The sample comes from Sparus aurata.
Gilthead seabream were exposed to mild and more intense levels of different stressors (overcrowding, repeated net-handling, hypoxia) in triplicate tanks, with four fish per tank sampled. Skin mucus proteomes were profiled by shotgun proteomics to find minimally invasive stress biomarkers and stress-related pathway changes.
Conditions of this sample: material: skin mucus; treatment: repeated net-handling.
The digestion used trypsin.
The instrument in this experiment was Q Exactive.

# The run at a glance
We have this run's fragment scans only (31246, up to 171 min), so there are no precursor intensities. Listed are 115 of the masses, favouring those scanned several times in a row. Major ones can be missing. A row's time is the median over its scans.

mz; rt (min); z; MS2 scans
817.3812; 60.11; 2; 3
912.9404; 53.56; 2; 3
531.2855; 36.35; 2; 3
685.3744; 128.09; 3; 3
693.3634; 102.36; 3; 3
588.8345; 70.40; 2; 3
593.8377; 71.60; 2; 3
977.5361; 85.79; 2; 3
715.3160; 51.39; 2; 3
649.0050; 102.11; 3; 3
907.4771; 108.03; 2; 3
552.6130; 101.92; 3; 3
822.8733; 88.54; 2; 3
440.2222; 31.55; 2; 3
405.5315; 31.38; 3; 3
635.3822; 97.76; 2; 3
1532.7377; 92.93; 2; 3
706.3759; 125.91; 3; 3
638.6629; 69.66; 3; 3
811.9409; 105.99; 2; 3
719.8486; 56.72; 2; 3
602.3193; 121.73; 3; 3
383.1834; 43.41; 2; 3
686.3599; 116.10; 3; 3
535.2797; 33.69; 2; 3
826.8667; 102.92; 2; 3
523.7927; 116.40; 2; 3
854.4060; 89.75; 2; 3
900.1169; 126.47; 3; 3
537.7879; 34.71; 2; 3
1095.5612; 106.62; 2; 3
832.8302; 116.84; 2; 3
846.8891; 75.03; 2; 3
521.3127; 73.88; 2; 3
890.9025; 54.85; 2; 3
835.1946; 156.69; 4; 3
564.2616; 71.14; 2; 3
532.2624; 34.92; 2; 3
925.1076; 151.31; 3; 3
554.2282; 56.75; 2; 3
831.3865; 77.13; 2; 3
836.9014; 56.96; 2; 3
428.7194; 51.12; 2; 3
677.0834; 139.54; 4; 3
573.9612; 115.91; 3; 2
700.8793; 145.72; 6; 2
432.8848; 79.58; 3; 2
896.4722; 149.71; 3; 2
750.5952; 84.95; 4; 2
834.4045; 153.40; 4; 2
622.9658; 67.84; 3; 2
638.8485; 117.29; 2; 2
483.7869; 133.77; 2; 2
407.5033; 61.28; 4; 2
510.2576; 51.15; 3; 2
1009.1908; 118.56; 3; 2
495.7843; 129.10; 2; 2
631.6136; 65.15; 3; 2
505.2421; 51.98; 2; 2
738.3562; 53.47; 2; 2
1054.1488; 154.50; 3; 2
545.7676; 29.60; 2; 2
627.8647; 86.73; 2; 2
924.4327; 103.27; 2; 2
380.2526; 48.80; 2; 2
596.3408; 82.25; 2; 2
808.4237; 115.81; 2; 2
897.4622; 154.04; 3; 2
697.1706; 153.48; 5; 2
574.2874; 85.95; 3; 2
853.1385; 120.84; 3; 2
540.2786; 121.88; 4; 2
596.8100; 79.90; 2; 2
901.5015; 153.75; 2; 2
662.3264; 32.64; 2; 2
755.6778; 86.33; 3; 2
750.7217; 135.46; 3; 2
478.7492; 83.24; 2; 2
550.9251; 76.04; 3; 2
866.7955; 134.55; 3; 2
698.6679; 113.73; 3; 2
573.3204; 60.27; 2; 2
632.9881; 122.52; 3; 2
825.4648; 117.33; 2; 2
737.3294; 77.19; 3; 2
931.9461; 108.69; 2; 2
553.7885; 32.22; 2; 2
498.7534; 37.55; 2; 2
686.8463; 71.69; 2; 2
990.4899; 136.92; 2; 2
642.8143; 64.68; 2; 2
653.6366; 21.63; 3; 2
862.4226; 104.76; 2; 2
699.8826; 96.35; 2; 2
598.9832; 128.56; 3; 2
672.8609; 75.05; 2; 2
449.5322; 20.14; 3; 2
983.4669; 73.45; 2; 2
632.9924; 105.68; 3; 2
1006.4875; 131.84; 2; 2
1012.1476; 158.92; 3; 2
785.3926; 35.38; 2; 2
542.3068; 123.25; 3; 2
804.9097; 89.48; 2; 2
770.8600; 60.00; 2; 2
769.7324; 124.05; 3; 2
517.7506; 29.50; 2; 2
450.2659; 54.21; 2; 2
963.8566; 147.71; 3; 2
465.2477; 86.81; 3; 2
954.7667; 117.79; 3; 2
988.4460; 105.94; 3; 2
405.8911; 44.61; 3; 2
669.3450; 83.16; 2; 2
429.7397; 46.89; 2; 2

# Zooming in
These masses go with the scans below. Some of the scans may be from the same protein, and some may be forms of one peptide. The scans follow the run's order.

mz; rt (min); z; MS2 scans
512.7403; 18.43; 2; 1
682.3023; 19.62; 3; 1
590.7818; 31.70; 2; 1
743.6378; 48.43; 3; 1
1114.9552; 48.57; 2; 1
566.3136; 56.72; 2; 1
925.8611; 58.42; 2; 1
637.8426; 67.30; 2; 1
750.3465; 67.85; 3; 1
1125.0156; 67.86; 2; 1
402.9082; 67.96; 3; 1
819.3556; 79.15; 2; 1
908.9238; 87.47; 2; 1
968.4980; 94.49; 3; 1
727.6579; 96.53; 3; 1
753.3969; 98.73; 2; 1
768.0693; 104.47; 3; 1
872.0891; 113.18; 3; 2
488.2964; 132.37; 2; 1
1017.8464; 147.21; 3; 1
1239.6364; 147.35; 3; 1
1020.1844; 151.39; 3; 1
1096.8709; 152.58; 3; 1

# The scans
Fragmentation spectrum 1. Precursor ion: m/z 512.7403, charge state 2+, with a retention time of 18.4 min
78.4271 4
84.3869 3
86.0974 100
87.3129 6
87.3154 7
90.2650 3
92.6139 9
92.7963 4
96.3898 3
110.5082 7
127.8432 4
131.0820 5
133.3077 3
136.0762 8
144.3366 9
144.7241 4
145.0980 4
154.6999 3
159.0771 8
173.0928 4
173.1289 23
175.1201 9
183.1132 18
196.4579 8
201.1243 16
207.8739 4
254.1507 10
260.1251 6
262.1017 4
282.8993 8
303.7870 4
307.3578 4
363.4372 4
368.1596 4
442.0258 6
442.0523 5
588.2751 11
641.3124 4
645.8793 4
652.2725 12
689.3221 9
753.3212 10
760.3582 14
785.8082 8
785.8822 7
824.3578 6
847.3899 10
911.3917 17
Best hit: ISATSQM[Oxidation]DR (0.99)
Source protein: Cytokine receptor-like factor 3 (LOC115575493, A0A671X5X8)
Peak annotations: 175.12 = y1; 652.27 = y5; 753.32 = y6; 824.36 = y7; 911.39 = y8; 201.12 = b2; 588.28 = y5-CH4SO; 689.32 = y6-CH4SO; 368.16 = y6-H2O++; 760.36 = y7-CH4SO; 847.39 = y8-CH4SO; 183.11 = b2-H2O; 254.15 = b3-H2O; 173.13 = a2; 131.08 = internal-SA-CO; 145.10 = internal-AT-CO; 159.08 = internal-SA; 173.09 = internal-AT; 260.13 = internal-SAT; 86.10 = Imm-L/I

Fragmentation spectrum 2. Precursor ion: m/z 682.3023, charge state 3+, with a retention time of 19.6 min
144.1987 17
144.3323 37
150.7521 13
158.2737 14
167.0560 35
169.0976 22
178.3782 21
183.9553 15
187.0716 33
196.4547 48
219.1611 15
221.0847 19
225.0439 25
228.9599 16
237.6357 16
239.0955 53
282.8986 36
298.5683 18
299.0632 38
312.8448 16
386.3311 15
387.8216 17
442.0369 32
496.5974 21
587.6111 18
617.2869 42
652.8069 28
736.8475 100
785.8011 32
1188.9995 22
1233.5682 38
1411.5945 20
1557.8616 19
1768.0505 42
Best hit: ADEEQPAAPKTEDDNDTAK (0.60) or none of these (0.40)
Source protein: Mono-ADP ribosylhydrolase 2 (macrod2, A0A671YPJ0), if the peptide is right
Peak annotations: 1233.57 = y11; 617.29 = y11++; 652.81 = y12++; 736.85 = y14++; 187.07 = b2

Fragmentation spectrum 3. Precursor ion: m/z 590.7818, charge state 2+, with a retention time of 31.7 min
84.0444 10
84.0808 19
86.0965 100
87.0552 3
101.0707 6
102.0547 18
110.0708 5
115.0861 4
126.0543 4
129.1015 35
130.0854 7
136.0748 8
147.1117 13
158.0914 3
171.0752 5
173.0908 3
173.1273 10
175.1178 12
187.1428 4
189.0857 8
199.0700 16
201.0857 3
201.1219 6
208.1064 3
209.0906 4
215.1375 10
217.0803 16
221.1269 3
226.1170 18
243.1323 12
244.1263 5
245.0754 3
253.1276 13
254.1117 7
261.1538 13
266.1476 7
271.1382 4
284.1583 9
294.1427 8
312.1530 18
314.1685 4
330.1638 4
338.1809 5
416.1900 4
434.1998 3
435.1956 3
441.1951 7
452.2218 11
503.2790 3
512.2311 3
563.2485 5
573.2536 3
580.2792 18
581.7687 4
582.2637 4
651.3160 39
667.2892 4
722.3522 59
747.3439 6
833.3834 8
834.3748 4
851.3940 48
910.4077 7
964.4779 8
Best hit: ESIEAAQNYR (0.99)
Source protein: Cytokine receptor-like factor 3 (LOC115575493, A0A671X5X8)
Peak annotations: 175.12 = y1; 338.18 = y2; 452.22 = y3; 580.28 = y4; 651.32 = y5; 722.35 = y6; 851.39 = y7; 964.48 = y8; 217.08 = b2; 330.16 = b3; 158.09 = y1-NH3; 435.20 = y3-NH3; 563.25 = y4-NH3; 833.38 = y7-H2O; 834.37 = y7-NH3; 199.07 = b2-H2O; 312.15 = b3-H2O; 441.20 = b4-H2O; 512.23 = b5-H2O; 102.05 = a1; 189.09 = a2; 581.77 = prec-H2O++; 582.26 = prec-NH3++; 173.09 = internal-EA-CO; 173.13 = internal-SI-CO; 201.09 = internal-EA; 201.12 = internal-SI; 215.14 = internal-IE-CO; 243.13 = internal-IE; 271.14 = internal-AAQ; 314.17 = internal-IEA; 84.04 = Imm-E-H2O; 86.10 = Imm-L/I; 87.06 = Imm-N; 101.07 = Imm-Q; 136.07 = Imm-Y

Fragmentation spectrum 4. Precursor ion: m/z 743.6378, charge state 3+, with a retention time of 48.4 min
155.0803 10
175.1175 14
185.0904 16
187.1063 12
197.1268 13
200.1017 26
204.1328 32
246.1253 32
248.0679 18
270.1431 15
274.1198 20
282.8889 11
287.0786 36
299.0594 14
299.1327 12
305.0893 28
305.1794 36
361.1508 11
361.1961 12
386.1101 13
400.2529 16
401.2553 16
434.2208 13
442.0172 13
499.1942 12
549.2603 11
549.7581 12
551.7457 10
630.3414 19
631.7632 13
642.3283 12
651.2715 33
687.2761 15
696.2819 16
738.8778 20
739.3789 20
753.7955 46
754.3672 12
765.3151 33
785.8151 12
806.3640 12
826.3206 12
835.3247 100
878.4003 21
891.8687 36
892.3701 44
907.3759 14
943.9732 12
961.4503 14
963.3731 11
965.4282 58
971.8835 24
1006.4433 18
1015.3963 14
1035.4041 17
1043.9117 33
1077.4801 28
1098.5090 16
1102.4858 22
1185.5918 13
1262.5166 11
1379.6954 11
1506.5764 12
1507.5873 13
Best hit: AAGSC[Carbamidomethyl]LYDEC[Carbamidomethyl]HSLNGC[Carbamidomethyl]ETGK (0.99)
Source protein: Mono-ADP ribosylhydrolase 2 (macrod2, A0A671YPJ0)
Peak annotations: 204.13 = y2; 305.18 = y3; 434.22 = y4; 651.27 = y6; 765.32 = y7; 878.40 = y8; 965.43 = y9; 1102.49 = y10; 551.75 = y10++; 1262.52 = y11; 631.76 = y11++; 696.28 = y12++; 1506.58 = y13; 753.80 = y13++; 835.32 = y14++; 891.87 = y15++; 971.88 = y16++; 1015.40 = y17++; 1043.91 = y18++; 200.10 = b3; 187.11 = y2-NH3; 687.28 = y12-H2O++; 826.32 = y14-H2O++; 963.37 = y16-NH3++; 1035.40 = y18-NH3++; 246.13 = internal-C[Carbamidomethyl]L-CO; 248.07 = internal-SC[Carbamidomethyl]; 274.12 = internal-C[Carbamidomethyl]L; 287.08 = internal-GSC[Carbamidomethyl]-H2O; 305.09 = internal-GSC[Carbamidomethyl]; 361.15 = internal-SC[Carbamidomethyl]L; 892.37 = y15++ isotope; 1507.59 = y13 isotope

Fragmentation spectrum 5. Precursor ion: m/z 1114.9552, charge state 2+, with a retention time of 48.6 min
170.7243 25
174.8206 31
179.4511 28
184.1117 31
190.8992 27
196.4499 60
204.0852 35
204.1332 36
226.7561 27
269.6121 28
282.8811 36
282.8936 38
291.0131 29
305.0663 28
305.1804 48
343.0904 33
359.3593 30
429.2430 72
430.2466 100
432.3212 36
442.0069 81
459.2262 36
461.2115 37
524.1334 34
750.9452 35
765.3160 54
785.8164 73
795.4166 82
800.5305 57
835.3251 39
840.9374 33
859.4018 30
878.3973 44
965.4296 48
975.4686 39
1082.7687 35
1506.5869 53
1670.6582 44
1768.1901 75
Same neutral mass as scan 4, at another charge and at about the same time. Shared peaks include scan 4's y2, y3, y7, y8, y9, y13 and y14++.
Best hit: AAGSC[Carbamidomethyl]LYDEC[Carbamidomethyl]HSLNGC[Carbamidomethyl]ETGK (0.90)
Source protein: Mono-ADP ribosylhydrolase 2 (macrod2, A0A671YPJ0)
Peak annotations: 204.13 = y2; 305.18 = y3; 765.32 = y7; 878.40 = y8; 965.43 = y9; 1506.59 = y13; 835.33 = y14++

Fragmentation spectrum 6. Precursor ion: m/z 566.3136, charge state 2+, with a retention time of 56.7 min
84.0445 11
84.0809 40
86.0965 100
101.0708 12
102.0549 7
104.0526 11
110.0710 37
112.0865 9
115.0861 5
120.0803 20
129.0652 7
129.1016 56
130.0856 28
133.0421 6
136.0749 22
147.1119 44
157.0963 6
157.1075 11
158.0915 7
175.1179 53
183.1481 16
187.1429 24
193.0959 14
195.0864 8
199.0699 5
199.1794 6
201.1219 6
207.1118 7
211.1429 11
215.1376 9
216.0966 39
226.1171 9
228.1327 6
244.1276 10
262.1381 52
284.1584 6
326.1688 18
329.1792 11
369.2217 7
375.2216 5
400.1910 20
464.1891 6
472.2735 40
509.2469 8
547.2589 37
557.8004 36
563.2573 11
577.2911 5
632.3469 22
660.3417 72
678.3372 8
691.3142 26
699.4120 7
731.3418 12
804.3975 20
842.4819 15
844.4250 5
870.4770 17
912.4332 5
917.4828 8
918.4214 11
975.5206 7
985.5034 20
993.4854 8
Best hit: RQDFIPLDK (0.99)
Source protein: Mono-ADP ribosylhydrolase 2 (macrod2, A0A671YPJ0)
Peak annotations: 147.11 = y1; 262.14 = y2; 375.22 = y3; 472.27 = y4; 400.19 = b3; 547.26 = b4; 660.34 = b5; 870.48 = b7; 985.50 = b8; 129.10 = y1-H2O; 130.09 = y1-NH3; 244.13 = y2-H2O; 632.35 = a5; 842.48 = a7; 557.80 = prec-NH3++; 183.15 = internal-IP-CO; 211.14 = internal-IP; 326.17 = internal-PLD; 84.04 = Imm-Q-NH3; 84.08 = Imm-K-NH3; 86.10 = Imm-L/I; 101.07 = Imm-Q; 112.09 = Imm-R-NH3; 120.08 = Imm-F

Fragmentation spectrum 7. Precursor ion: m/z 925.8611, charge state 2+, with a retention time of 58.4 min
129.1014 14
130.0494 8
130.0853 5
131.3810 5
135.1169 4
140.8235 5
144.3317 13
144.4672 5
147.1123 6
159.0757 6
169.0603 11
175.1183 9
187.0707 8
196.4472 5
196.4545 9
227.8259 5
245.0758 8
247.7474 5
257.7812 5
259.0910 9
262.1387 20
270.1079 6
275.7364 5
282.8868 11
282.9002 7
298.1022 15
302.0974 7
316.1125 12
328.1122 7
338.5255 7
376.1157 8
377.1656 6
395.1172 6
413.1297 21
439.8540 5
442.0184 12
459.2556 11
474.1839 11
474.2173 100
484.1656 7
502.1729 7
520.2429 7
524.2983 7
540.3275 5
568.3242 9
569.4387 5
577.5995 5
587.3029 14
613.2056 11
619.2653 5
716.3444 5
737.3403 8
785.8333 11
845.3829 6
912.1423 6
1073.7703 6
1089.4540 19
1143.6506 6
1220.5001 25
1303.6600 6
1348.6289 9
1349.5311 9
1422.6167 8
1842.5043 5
Best hit: EGEDAEMDEEELPDDK (0.99)
Source protein: Cytoplasmic 60S subunit biogenesis factor ZNF622 (ZNF622, A0A671WVT1)
Peak annotations: 147.11 = y1; 262.14 = y2; 377.17 = y3; 474.22 = y4; 587.30 = y5; 716.34 = y6; 845.38 = y7; 1089.45 = y9; 1220.50 = y10; 1349.53 = y11; 187.07 = b2; 316.11 = b3; 502.17 = b5; 129.10 = y1-H2O; 130.09 = y1-NH3; 169.06 = b2-H2O; 298.10 = b3-H2O; 413.13 = b4-H2O; 484.17 = b5-H2O; 613.21 = b6-H2O; 159.08 = a2; 474.18 = a5; 245.08 = internal-ED; 259.09 = internal-EE; 302.10 = internal-GED; 328.11 = internal-PDD; 376.12 = internal-EMD

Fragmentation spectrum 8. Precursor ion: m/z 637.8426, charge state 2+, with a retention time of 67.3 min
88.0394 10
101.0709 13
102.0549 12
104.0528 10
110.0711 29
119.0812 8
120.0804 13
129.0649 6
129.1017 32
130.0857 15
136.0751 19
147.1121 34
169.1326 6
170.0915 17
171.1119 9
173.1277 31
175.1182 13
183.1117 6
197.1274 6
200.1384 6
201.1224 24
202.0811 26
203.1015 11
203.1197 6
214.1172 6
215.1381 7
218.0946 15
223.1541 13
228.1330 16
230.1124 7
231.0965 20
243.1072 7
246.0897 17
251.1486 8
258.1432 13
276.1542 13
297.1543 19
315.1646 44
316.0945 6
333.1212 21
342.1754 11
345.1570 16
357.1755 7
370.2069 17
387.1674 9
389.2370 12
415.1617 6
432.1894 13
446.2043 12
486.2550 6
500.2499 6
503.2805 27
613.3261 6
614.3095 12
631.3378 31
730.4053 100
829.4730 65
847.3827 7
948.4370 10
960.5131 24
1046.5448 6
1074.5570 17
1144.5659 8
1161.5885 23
Best hit: ISNMVVQNLEK (0.99)
Source protein: Protein phosphatase 6, regulatory subunit 2a (PPP6R2, A0A671Y9Z8)
Peak annotations: 147.11 = y1; 276.15 = y2; 389.24 = y3; 503.28 = y4; 631.34 = y5; 730.41 = y6; 829.47 = y7; 960.51 = y8; 1074.56 = y9; 1161.59 = y10; 201.12 = b2; 315.16 = b3; 446.20 = b4; 129.10 = y1-H2O; 130.09 = y1-NH3; 258.14 = y2-H2O; 486.26 = y4-NH3; 613.33 = y5-H2O; 614.31 = y5-NH3; 1144.57 = y10-NH3; 183.11 = b2-H2O; 297.15 = b3-H2O; 173.13 = a2; 200.14 = internal-VQ-CO; 202.08 = internal-SN; 218.09 = internal-NM-CO; 228.13 = internal-VQ; 243.11 = internal-QN; 246.09 = internal-NM; 333.12 = internal-SNM; 342.18 = internal-VQN; 345.16 = internal-NMV; 357.18 = internal-NLE; 432.19 = internal-SNMV; 101.07 = Imm-Q; 102.05 = Imm-E; 104.05 = Imm-M

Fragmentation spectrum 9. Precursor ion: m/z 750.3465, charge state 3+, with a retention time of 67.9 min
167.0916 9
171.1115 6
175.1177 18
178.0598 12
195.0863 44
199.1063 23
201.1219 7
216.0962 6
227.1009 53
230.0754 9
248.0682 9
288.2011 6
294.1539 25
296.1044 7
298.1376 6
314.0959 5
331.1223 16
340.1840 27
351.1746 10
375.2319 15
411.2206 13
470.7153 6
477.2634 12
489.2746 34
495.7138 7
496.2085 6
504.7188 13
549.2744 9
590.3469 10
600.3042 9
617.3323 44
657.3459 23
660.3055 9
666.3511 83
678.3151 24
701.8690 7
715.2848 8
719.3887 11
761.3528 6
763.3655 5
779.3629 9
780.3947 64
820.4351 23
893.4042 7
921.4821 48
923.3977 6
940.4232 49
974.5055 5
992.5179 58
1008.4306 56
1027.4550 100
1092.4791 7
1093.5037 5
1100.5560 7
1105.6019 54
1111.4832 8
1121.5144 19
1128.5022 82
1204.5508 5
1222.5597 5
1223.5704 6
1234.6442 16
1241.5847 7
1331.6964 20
Best hit: GHVGPTETNDLTSC[Carbamidomethyl]YQNSLR (0.99)
Source protein: Mono-ADP ribosylhydrolase 2 (macrod2, A0A671YPJ0)
Peak annotations: 175.12 = y1; 288.20 = y2; 375.23 = y3; 489.27 = y4; 617.33 = y5; 780.39 = y6; 940.42 = y7; 470.72 = y7++; 1027.46 = y8; 1128.50 = y9; 1241.58 = y10; 195.09 = b2; 294.15 = b3; 351.17 = b4; 549.27 = b6; 678.32 = b7; 779.36 = b8; 893.40 = b9; 1008.43 = b10; 504.72 = b10++; 1121.51 = b11; 1222.56 = b12; 600.30 = y5-NH3; 763.37 = y6-NH3; 923.40 = y7-NH3; 1111.48 = y9-NH3; 1223.57 = y10-H2O; 660.31 = b7-H2O; 761.35 = b8-H2O; 495.71 = b10-H2O++; 496.21 = b10-NH3++; 1204.55 = b12-H2O; 167.09 = a2; 171.11 = internal-PT-CO; 199.11 = internal-PT; 201.12 = internal-SL; 216.10 = internal-TN; 230.08 = internal-ND; 248.07 = internal-SC[Carbamidomethyl]; 331.12 = internal-TND

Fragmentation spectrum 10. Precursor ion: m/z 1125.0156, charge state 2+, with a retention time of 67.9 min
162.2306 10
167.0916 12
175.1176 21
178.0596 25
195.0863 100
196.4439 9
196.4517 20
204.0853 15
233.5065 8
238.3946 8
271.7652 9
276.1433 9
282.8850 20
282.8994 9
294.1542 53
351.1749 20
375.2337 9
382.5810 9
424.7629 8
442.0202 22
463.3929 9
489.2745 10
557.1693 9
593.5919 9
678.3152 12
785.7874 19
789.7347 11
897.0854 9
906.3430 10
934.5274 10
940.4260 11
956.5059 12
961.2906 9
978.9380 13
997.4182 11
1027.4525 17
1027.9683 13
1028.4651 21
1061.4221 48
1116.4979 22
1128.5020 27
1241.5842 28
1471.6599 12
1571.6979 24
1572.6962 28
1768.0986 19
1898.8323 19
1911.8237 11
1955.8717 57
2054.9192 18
The same neutral mass as scan 9, in a different charge state and at about the same time. Shared peaks include that scan's b7, y1, y3, y4, y7, y8, y9 and y10.
Best hit: GHVGPTETNDLTSC[Carbamidomethyl]YQNSLR (0.99)
Source protein: Mono-ADP ribosylhydrolase 2 (macrod2, A0A671YPJ0)
Peak annotations: 175.12 = y1; 375.23 = y3; 489.27 = y4; 940.43 = y7; 1027.45 = y8; 1128.50 = y9; 1241.58 = y10; 1571.70 = y13; 1898.83 = y16; 1955.87 = y17; 2054.92 = y18; 1027.97 = y18++; 195.09 = b2; 294.15 = b3; 351.17 = b4; 678.32 = b7; 276.14 = b3-H2O; 167.09 = a2; 1116.50 = prec-NH3++; 1028.47 = y18++ isotope; 1572.70 = y13 isotope

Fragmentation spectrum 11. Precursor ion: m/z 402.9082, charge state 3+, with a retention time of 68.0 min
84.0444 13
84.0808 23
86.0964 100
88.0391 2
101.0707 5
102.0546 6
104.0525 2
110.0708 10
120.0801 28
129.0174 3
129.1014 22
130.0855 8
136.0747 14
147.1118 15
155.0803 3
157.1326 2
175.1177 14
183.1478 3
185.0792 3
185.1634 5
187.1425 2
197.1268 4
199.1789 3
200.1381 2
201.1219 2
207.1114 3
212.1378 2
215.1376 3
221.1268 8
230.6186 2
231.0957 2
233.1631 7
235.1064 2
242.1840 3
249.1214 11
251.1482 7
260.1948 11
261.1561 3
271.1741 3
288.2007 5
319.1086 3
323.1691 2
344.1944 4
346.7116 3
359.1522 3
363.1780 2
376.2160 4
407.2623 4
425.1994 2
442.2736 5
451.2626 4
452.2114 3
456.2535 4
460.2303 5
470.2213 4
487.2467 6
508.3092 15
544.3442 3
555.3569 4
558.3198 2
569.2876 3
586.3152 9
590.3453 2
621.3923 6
Best hit: KTEQVITFLK (0.99)
Source protein: Protein phosphatase 6, regulatory subunit 2a (PPP6R2, A0A671Y9Z8)
Peak annotations: 147.11 = y1; 260.19 = y2; 407.26 = y3; 508.31 = y4; 621.39 = y5; 487.25 = b4; 586.32 = b5; 129.10 = y1-H2O; 130.09 = y1-NH3; 242.18 = y2-H2O; 212.14 = b2-H2O; 470.22 = b4-NH3; 569.29 = b5-NH3; 558.32 = a5; 187.14 = internal-IT-CO; 197.13 = internal-IT-H2O; 215.14 = internal-IT; 221.13 = internal-TF-CO; 231.10 = internal-TE; 233.16 = internal-FL-CO; 249.12 = internal-TF; 261.16 = internal-FL; 359.15 = internal-TEQ; 84.04 = Imm-E-H2O; 84.08 = Imm-K-NH3; 86.10 = Imm-L/I; 101.07 = Imm-Q; 102.05 = Imm-E; 120.08 = Imm-F

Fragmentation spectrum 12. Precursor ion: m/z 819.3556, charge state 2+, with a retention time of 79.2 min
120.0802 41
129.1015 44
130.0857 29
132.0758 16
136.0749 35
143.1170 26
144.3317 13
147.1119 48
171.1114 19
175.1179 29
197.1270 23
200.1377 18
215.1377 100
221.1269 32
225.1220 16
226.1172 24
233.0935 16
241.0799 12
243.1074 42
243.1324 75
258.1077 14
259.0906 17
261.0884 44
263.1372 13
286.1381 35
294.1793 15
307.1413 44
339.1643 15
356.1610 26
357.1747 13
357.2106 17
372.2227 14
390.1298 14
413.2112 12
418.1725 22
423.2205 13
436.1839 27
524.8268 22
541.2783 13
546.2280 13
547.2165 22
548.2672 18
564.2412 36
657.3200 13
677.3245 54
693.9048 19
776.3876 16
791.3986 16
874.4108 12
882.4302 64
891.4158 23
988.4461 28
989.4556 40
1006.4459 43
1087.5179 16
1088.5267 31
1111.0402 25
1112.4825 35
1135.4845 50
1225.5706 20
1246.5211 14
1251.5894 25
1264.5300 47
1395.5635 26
Best hit: ELMEEDDVLQEC[Carbamidomethyl]K (0.99)
Source protein: Protein phosphatase 6, regulatory subunit 2a (PPP6R2, A0A671Y9Z8)
Peak annotations: 147.11 = y1; 307.14 = y2; 436.18 = y3; 564.24 = y4; 677.32 = y5; 776.39 = y6; 891.42 = y7; 1006.45 = y8; 1135.48 = y9; 1264.53 = y10; 1395.56 = y11; 243.13 = b2; 129.10 = y1-H2O; 130.09 = y1-NH3; 418.17 = y3-H2O; 546.23 = y4-H2O; 547.22 = y4-NH3; 1246.52 = y10-H2O; 225.12 = b2-H2O; 356.16 = b3-H2O; 215.14 = a2; 233.09 = internal-ME-CO; 241.08 = internal-EE-H2O; 258.11 = internal-QE; 259.09 = internal-EE; 261.09 = internal-ME; 390.13 = internal-MEE

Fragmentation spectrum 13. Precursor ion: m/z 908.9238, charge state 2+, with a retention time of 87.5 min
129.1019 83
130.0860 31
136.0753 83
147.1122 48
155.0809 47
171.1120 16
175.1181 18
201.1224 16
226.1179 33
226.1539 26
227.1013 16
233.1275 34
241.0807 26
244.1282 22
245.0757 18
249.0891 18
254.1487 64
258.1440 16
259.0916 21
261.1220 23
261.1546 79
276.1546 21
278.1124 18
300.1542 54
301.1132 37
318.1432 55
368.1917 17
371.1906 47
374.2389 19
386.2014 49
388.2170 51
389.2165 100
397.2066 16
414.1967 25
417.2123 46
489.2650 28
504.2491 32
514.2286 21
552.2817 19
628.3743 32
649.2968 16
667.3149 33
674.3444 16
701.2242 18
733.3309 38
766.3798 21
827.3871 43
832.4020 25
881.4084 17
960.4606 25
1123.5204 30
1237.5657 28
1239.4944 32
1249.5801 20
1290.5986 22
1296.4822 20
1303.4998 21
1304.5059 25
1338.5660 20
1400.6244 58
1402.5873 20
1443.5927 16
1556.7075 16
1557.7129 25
Best hit: YPGVYNYQVEDDINK (0.99)
Source protein: NEDD8-activating enzyme E1 regulatory subunit (NAE1, A0A671TL69)
Peak annotations: 147.11 = y1; 261.15 = y2; 374.24 = y3; 489.27 = y4; 733.33 = y6; 832.40 = y7; 960.46 = y8; 1123.52 = y9; 1237.57 = y10; 1400.62 = y11; 827.39 = y14++; 261.12 = b2; 318.14 = b3; 417.21 = b4; 1443.59 = b12; 129.10 = y1-H2O; 130.09 = y1-NH3; 244.13 = y2-NH3; 233.13 = a2; 389.22 = a4; 254.15 = internal-PGV; 136.08 = Imm-Y

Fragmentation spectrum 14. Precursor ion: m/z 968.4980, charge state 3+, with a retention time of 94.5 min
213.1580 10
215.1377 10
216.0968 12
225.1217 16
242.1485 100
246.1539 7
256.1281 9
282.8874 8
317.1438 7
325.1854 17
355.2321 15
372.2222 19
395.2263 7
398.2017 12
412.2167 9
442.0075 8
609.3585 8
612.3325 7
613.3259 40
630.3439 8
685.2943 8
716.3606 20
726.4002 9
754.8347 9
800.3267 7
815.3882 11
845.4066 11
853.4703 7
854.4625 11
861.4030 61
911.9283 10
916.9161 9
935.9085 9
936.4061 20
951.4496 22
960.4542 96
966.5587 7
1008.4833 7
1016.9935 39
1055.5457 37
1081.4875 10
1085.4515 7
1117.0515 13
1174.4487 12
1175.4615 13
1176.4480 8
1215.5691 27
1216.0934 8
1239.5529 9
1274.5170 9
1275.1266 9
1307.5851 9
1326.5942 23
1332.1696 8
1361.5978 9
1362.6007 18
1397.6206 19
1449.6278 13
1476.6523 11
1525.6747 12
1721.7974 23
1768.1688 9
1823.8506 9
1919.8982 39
Best hit: IQLTNTSLLPTPVQASSAEHSDGPSPQK (0.99)
Source protein: Caspase-8-like (LOC115573422, A0A671TW45)
Peak annotations: 372.22 = y3; 613.33 = y6; 815.39 = y8; 1081.49 = y10; 1239.55 = y12; 1326.59 = y13; 1397.62 = y14; 1525.67 = y15; 1721.80 = y17; 861.40 = y17++; 911.93 = y18++; 1919.90 = y19; 960.45 = y19++; 1016.99 = y20++; 1117.05 = y22++; 1275.13 = y25++; 242.15 = b2; 355.23 = b3; 754.83 = y15-NH3++; 951.45 = y19-H2O++; 1008.48 = y20-NH3++; 1216.09 = y24-NH3++; 225.12 = b2-NH3; 853.47 = b8-H2O; 854.46 = b8-NH3; 966.56 = b9-H2O; 215.14 = internal-LT; 216.10 = internal-TN; 317.14 = internal-TNT; 325.19 = internal-PVQ; 395.23 = internal-PTPV

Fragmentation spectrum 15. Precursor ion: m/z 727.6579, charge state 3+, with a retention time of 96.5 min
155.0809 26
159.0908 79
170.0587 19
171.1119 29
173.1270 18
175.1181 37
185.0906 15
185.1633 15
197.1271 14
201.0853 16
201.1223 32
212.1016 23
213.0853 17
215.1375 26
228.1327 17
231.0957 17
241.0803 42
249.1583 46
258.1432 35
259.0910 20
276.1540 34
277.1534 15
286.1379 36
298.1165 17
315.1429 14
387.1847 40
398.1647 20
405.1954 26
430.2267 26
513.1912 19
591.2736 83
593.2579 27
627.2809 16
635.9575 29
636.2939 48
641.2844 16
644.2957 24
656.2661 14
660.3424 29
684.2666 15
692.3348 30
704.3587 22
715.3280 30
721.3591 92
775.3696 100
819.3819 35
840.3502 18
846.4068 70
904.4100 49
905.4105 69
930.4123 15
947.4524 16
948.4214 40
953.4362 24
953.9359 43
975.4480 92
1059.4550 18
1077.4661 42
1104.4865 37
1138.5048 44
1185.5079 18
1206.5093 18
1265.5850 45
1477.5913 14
Best hit: IRQFDDAEEEEDIWEEK (0.99)
Source protein: Protein phosphatase 6, regulatory subunit 2a (PPP6R2, A0A671Y9Z8)
Peak annotations: 276.15 = y2; 405.20 = y3; 591.27 = y4; 704.36 = y5; 819.38 = y6; 948.42 = y7; 1077.47 = y8; 1206.51 = y9; 660.34 = b5; 775.37 = b6; 846.41 = b7; 975.45 = b8; 1104.49 = b9; 1477.59 = b12; 258.14 = y2-H2O; 387.18 = y3-H2O; 930.41 = y7-H2O; 1059.46 = y8-H2O; 947.45 = a8; 159.09 = Imm-W

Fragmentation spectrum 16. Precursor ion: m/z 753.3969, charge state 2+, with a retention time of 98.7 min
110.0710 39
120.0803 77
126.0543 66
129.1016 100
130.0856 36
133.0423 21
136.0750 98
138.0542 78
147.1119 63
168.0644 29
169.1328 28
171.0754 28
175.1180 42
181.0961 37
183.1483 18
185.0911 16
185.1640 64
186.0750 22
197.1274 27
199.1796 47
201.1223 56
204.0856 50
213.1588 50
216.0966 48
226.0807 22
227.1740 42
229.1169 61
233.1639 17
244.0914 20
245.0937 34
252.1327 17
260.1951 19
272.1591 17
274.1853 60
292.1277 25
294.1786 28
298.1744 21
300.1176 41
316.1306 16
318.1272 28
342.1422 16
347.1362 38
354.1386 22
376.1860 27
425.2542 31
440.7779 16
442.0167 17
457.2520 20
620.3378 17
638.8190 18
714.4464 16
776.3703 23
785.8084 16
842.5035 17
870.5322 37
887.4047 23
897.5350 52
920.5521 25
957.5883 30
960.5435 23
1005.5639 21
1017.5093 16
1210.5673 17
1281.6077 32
Best hit: VEFLIQTGVDEGAK (0.90)
Source protein: Methylmalonate-semialdehyde/malonate-semialdehyde dehydrogenase [acylating], mitochondrial (ALDH6A1, A0A671YPH3)
Peak annotations: 147.11 = y1; 776.37 = y8; 1017.51 = y10; 229.12 = b2; 376.19 = b3; 129.10 = y1-H2O; 130.09 = y1-NH3; 887.40 = y9-NH3; 201.12 = a2; 120.08 = Imm-F

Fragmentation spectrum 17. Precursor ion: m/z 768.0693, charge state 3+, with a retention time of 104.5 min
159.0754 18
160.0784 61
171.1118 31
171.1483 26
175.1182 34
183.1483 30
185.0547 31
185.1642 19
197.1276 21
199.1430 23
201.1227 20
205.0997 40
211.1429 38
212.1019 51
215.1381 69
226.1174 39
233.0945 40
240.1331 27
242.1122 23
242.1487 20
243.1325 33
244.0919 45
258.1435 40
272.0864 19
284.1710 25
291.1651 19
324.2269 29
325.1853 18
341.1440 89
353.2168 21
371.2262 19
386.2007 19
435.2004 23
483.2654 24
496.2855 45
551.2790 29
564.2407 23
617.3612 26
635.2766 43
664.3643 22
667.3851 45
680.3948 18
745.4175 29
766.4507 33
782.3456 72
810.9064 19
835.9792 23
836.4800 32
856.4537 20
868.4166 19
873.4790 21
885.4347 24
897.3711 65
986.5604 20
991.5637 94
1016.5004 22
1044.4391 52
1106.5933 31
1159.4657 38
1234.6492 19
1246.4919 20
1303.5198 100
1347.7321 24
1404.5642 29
Best hit: AVSLLGTEQDSSQLQQTLQQK (0.90)
Source protein: Syntaxin-7 (STX7, A0A671YGJ0)
Peak annotations: 617.36 = y5; 745.42 = y6; 873.48 = y7; 986.56 = y8; 171.11 = b2; 258.14 = b3; 371.23 = b4; 386.20 = y3-NH3; 856.45 = y7-NH3; 240.13 = b3-H2O; 353.22 = b4-H2O

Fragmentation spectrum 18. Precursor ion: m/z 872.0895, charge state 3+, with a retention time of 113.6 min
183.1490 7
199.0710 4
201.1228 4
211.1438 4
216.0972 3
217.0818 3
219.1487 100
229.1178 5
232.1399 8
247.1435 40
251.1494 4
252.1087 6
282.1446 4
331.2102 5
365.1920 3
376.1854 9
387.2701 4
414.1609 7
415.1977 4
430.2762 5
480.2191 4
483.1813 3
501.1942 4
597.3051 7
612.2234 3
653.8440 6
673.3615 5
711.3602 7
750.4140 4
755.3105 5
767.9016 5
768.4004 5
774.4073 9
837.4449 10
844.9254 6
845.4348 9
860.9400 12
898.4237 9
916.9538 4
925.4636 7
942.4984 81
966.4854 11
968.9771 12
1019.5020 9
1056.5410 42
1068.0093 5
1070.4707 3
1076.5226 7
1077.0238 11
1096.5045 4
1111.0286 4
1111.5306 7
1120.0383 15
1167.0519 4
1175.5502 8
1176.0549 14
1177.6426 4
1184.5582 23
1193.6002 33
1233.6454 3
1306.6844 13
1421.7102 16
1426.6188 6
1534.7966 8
Best hit: FVESNTSEWLDIHNPATNEVVGR (0.99)
Source protein: Methylmalonate-semialdehyde/malonate-semialdehyde dehydrogenase [acylating], mitochondrial (ALDH6A1, A0A671YPH3)
Peak annotations: 232.14 = y2; 331.21 = y3; 430.28 = y4; 673.36 = y6; 774.41 = y7; 942.50 = y9; 1056.54 = y10; 1193.60 = y11; 597.31 = y11++; 1306.68 = y12; 653.84 = y12++; 1421.71 = y13; 711.36 = y13++; 1534.80 = y14; 767.90 = y14++; 860.94 = y15++; 925.46 = y16++; 968.98 = y17++; 1019.50 = y18++; 1076.52 = y19++; 1120.04 = y20++; 1184.56 = y21++; 247.14 = b2; 376.19 = b3; 916.95 = y16-NH3++; 1068.01 = y19-NH3++; 1111.03 = y20-H2O++; 1111.53 = y20-NH3++; 1176.05 = y21-NH3++; 219.15 = a2; 199.07 = internal-ES-H2O; 201.12 = internal-VE-CO; 216.10 = internal-NT; 217.08 = internal-ES; 229.12 = internal-VE; 251.15 = internal-IH; 252.11 = internal-HN; 365.19 = internal-IHN; 415.20 = internal-WLD; 480.22 = internal-DIHN; 768.40 = y14++ isotope; 1077.02 = y19++ isotope

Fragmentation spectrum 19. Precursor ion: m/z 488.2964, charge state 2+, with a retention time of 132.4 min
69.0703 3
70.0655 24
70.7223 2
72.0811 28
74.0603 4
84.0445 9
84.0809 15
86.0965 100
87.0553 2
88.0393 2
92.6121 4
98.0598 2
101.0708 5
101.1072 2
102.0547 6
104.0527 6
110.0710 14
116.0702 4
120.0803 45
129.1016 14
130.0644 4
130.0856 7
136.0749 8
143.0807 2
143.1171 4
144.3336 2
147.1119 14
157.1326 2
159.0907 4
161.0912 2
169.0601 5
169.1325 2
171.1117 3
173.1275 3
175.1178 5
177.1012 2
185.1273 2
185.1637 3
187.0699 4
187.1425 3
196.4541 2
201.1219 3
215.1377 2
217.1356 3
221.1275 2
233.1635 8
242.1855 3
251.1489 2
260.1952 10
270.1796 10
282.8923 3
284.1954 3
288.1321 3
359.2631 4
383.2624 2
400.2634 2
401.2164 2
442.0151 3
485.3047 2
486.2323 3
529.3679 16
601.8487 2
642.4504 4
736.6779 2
Best hit: EGFIGLVLK (0.99)
Source protein: Protein phosphatase 6, regulatory subunit 2a (PPP6R2, A0A671Y9Z8)
Peak annotations: 147.11 = y1; 260.20 = y2; 359.26 = y3; 529.37 = y5; 642.45 = y6; 187.07 = b2; 129.10 = y1-H2O; 130.09 = y1-NH3; 242.19 = y2-H2O; 169.06 = b2-H2O; 486.23 = b5-H2O; 102.05 = a1; 143.12 = internal-IG-CO; 171.11 = internal-IG; 270.18 = internal-GLV; 284.20 = internal-IGL; 383.26 = internal-IGLV; 72.08 = Imm-V; 84.04 = Imm-E-H2O; 84.08 = Imm-K-NH3; 86.10 = Imm-L/I; 101.11 = Imm-K; 120.08 = Imm-F

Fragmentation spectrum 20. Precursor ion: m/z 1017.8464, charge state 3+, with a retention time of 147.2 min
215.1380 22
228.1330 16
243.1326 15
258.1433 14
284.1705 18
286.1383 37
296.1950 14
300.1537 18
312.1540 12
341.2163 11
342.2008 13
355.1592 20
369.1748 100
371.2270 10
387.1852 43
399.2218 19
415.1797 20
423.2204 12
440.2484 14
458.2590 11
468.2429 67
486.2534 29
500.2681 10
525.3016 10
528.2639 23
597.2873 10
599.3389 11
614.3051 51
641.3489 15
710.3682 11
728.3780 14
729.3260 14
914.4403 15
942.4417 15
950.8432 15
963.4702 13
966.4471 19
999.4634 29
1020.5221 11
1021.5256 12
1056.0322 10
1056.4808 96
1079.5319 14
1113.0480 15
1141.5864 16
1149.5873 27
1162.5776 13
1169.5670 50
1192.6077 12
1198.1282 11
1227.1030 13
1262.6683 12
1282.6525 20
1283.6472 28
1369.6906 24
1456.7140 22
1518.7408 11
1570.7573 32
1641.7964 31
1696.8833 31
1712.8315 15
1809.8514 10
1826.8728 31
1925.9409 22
Best hit: GDITVLEVDAIVNAANSSLLGGGGVDGC[Carbamidomethyl]IHK (0.90)
Source protein: Mono-ADP ribosylhydrolase 2 (macrod2, A0A671YPJ0)
Peak annotations: 284.17 = y2; 614.31 = y5; 729.33 = y6; 942.44 = y9; 999.46 = y10; 1056.48 = y11; 1169.57 = y12; 1282.65 = y13; 1369.69 = y14; 1456.71 = y15; 1570.76 = y16; 1641.80 = y17; 1712.83 = y18; 1826.87 = y19; 1925.94 = y20; 963.47 = y20++; 1113.05 = y23++; 1162.58 = y24++; 1227.10 = y25++; 1283.65 = y26++; 286.14 = b3; 387.19 = b4; 486.25 = b5; 599.34 = b6; 728.38 = b7; 1809.85 = y19-NH3; 369.17 = b4-H2O; 468.24 = b5-H2O; 710.37 = b7-H2O; 258.14 = a3; 458.26 = a5; 215.14 = internal-IT; 228.13 = internal-LGG; 243.13 = internal-LE; 300.15 = internal-DAI; 341.22 = internal-LLGG; 342.20 = internal-VLE; 371.23 = internal-SLLG; 399.22 = internal-VDAI; 415.18 = internal-EVDA

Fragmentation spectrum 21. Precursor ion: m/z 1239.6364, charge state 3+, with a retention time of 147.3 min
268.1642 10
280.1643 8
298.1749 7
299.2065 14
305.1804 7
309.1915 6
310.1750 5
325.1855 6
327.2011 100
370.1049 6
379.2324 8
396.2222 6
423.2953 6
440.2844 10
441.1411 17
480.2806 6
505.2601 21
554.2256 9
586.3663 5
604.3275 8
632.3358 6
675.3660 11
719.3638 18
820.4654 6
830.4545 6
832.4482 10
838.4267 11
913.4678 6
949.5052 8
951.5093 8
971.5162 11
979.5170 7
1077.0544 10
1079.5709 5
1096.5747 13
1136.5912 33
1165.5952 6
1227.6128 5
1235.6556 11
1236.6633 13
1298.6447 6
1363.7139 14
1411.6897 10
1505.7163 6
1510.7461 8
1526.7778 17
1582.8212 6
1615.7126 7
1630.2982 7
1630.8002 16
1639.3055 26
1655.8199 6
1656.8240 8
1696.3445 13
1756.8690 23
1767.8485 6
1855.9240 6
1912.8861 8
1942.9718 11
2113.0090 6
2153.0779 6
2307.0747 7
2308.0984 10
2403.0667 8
Best hit: NLVLPGIGAFTIVDGHTVTGEDVGNNFFLSNNSIGK (0.90)
Source protein: NEDD8-activating enzyme E1 regulatory subunit (NAE1, A0A671TL69)
Peak annotations: 632.34 = y6; 719.36 = y7; 832.45 = y8; 979.52 = y9; 1411.69 = y13; 1510.75 = y14; 1912.89 = y18; 2113.01 = y20; 2307.07 = y22; 1505.72 = y29++; 1639.31 = y32++; 327.20 = b3; 440.28 = b4; 1630.30 = y32-H2O++; 1630.80 = y32-NH3++; 309.19 = b3-H2O; 310.18 = b3-NH3; 299.21 = a3; 268.16 = internal-LPG; 325.19 = internal-PGIG; 396.22 = internal-PGIGA; 423.30 = internal-LVLP

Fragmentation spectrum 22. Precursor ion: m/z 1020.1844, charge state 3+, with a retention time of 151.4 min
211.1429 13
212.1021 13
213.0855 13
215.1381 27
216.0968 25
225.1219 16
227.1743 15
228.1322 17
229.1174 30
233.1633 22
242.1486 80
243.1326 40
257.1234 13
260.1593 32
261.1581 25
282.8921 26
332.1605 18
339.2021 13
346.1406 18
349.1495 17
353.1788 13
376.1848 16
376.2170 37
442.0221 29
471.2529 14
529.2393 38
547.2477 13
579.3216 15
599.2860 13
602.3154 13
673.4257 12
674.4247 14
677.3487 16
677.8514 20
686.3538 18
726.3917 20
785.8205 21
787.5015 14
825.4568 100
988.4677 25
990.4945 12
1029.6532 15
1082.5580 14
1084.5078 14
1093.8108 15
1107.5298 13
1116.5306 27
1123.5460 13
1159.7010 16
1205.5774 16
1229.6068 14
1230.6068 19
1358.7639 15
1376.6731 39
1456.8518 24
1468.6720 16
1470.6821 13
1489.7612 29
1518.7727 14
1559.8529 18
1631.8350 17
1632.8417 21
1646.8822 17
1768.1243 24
Best hit: IISHQFVPFSNTFIYNAMSQTSATLQL (0.90)
Source protein: NEDD8-activating enzyme E1 regulatory subunit (NAE1, A0A671TL69)
Peak annotations: 260.16 = y2; 227.17 = b2; 579.32 = b5; 726.39 = b6; 825.46 = b7; 686.35 = b12++; 1518.77 = b13; 990.49 = b17++; 242.15 = y2-H2O; 243.13 = y2-NH3; 677.35 = b12-H2O++; 1205.58 = b21-NH3++; 332.16 = internal-PFS; 349.15 = internal-FSN; 547.25 = internal-PFSNT; 677.85 = b12-H2O++ isotope

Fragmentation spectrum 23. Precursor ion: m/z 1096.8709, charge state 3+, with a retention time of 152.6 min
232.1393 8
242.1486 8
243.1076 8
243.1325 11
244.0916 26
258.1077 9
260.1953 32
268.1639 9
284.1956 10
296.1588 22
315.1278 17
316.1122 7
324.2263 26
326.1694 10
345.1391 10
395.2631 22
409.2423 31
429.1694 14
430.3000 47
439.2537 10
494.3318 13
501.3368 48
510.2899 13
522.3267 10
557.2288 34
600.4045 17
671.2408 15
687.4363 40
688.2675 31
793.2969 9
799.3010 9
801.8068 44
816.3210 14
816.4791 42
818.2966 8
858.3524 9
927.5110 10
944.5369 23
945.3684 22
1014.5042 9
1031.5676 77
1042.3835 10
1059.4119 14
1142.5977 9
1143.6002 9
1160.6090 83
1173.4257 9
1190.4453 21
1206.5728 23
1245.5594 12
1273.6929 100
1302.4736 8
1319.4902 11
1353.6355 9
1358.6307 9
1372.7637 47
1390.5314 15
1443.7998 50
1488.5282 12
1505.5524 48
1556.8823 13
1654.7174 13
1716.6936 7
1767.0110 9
Best hit: DQANQMQENMEADP[Oxidation]LLAVLESQESVAGLLK selected as M+1 (0.99)
Source protein: Protein phosphatase 6, regulatory subunit 2a (PPP6R2, A0A671Y9Z8)
Peak annotations: 260.20 = y2; 430.30 = y4; 501.34 = y5; 600.40 = y6; 687.44 = y7; 816.48 = y8; 944.54 = y9; 1031.57 = y10; 1160.61 = y11; 1273.69 = y12; 1372.76 = y13; 1443.80 = y14; 1556.88 = y15; 244.09 = b2; 315.13 = b3; 429.17 = b4; 557.23 = b5; 688.27 = b6; 816.32 = b7; 945.37 = b8; 1059.41 = b9; 1190.45 = b10; 1319.49 = b11; 1390.53 = b12; 1505.55 = b13; 927.51 = y9-NH3; 1142.60 = y11-H2O; 671.24 = b6-NH3; 799.30 = b7-NH3; 1042.38 = b9-NH3; 1173.43 = b10-NH3; 1302.47 = b11-NH3; 1488.53 = b13-NH3; 242.15 = internal-AGL; 243.11 = internal-NQ; 243.13 = internal-LE; 258.11 = internal-QE; 284.20 = internal-LAV; 316.11 = internal-EAD; 345.14 = internal-ESQ; 1143.60 = y11-H2O isotope

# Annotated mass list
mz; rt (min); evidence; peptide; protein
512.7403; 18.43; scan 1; ISATSQM[Oxidation]DR; Cytokine receptor-like factor 3 (A0A671X5X8)
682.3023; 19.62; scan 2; ADEEQPAAPKTEDDNDTAK (uncertain); macrod2, if the peptide is right
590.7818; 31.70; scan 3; ESIEAAQNYR; Cytokine receptor-like factor 3 (A0A671X5X8)
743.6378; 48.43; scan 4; AAGSC[Carbamidomethyl]LYDEC[Carbamidomethyl]HSLNGC[Carbamidomethyl]ETGK; macrod2
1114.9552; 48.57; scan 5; AAGSC[Carbamidomethyl]LYDEC[Carbamidomethyl]HSLNGC[Carbamidomethyl]ETGK; macrod2
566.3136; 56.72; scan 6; RQDFIPLDK; macrod2
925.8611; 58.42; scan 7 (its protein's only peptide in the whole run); EGEDAEMDEEELPDDK; ZNF622 (rests on one peptide)
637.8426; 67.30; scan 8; ISNMVVQNLEK; PPP6R2
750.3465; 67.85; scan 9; GHVGPTETNDLTSC[Carbamidomethyl]YQNSLR; macrod2
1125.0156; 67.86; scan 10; GHVGPTETNDLTSC[Carbamidomethyl]YQNSLR; macrod2
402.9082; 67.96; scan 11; KTEQVITFLK; PPP6R2
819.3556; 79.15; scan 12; ELMEEDDVLQEC[Carbamidomethyl]K; PPP6R2
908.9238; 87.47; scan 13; YPGVYNYQVEDDINK; NAE1
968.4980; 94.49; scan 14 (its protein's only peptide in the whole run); IQLTNTSLLPTPVQASSAEHSDGPSPQK; Caspase-8-like (A0A671TW45) (rests on one peptide)
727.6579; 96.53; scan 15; IRQFDDAEEEEDIWEEK; PPP6R2
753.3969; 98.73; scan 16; VEFLIQTGVDEGAK; ALDH6A1
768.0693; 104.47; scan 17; AVSLLGTEQDSSQLQQTLQQK; STX7
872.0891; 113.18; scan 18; FVESNTSEWLDIHNPATNEVVGR; ALDH6A1
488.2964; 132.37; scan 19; EGFIGLVLK; PPP6R2
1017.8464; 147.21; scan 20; GDITVLEVDAIVNAANSSLLGGGGVDGC[Carbamidomethyl]IHK; macrod2
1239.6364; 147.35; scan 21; NLVLPGIGAFTIVDGHTVTGEDVGNNFFLSNNSIGK; NAE1
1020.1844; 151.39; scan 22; IISHQFVPFSNTFIYNAMSQTSATLQL; NAE1
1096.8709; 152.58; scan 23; DQANQMQENMEADP[Oxidation]LLAVLESQESVAGLLK selected as M+1; PPP6R2

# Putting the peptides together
- Scans 1 and 3: 2 peptides of Cytokine receptor-like factor 3 (LOC115575493, A0A671X5X8). These scans cover residues 14-23 and 321-329 of its 445 residues.
- Scans 4, 5, 6, 9, 10 and 20: 4 peptides of Mono-ADP ribosylhydrolase 2 (macrod2, A0A671YPJ0). These scans cover residues 29-37, 71-121 and 145-164 of its 427 residues. Scan 2 may belong here too.
- Scans 8, 11, 12, 15, 19 and 23: 6 peptides of Protein phosphatase 6, regulatory subunit 2a (PPP6R2, A0A671Y9Z8). These scans cover residues 26-38, 135-144, 147-155, 224-253, 488-498 and 632-648 of its 893 residues.
- Scans 13, 21 and 22: 3 peptides of NEDD8-activating enzyme E1 regulatory subunit (NAE1, A0A671TL69). These scans cover residues 47-82, 441-455 and 507-533 of its 533 residues.
- Scans 16 and 18: 2 peptides of Methylmalonate-semialdehyde/malonate-semialdehyde dehydrogenase [acylating], mitochondrial (ALDH6A1, A0A671YPH3). These scans cover residues 38-60 and 357-370 of its 525 residues.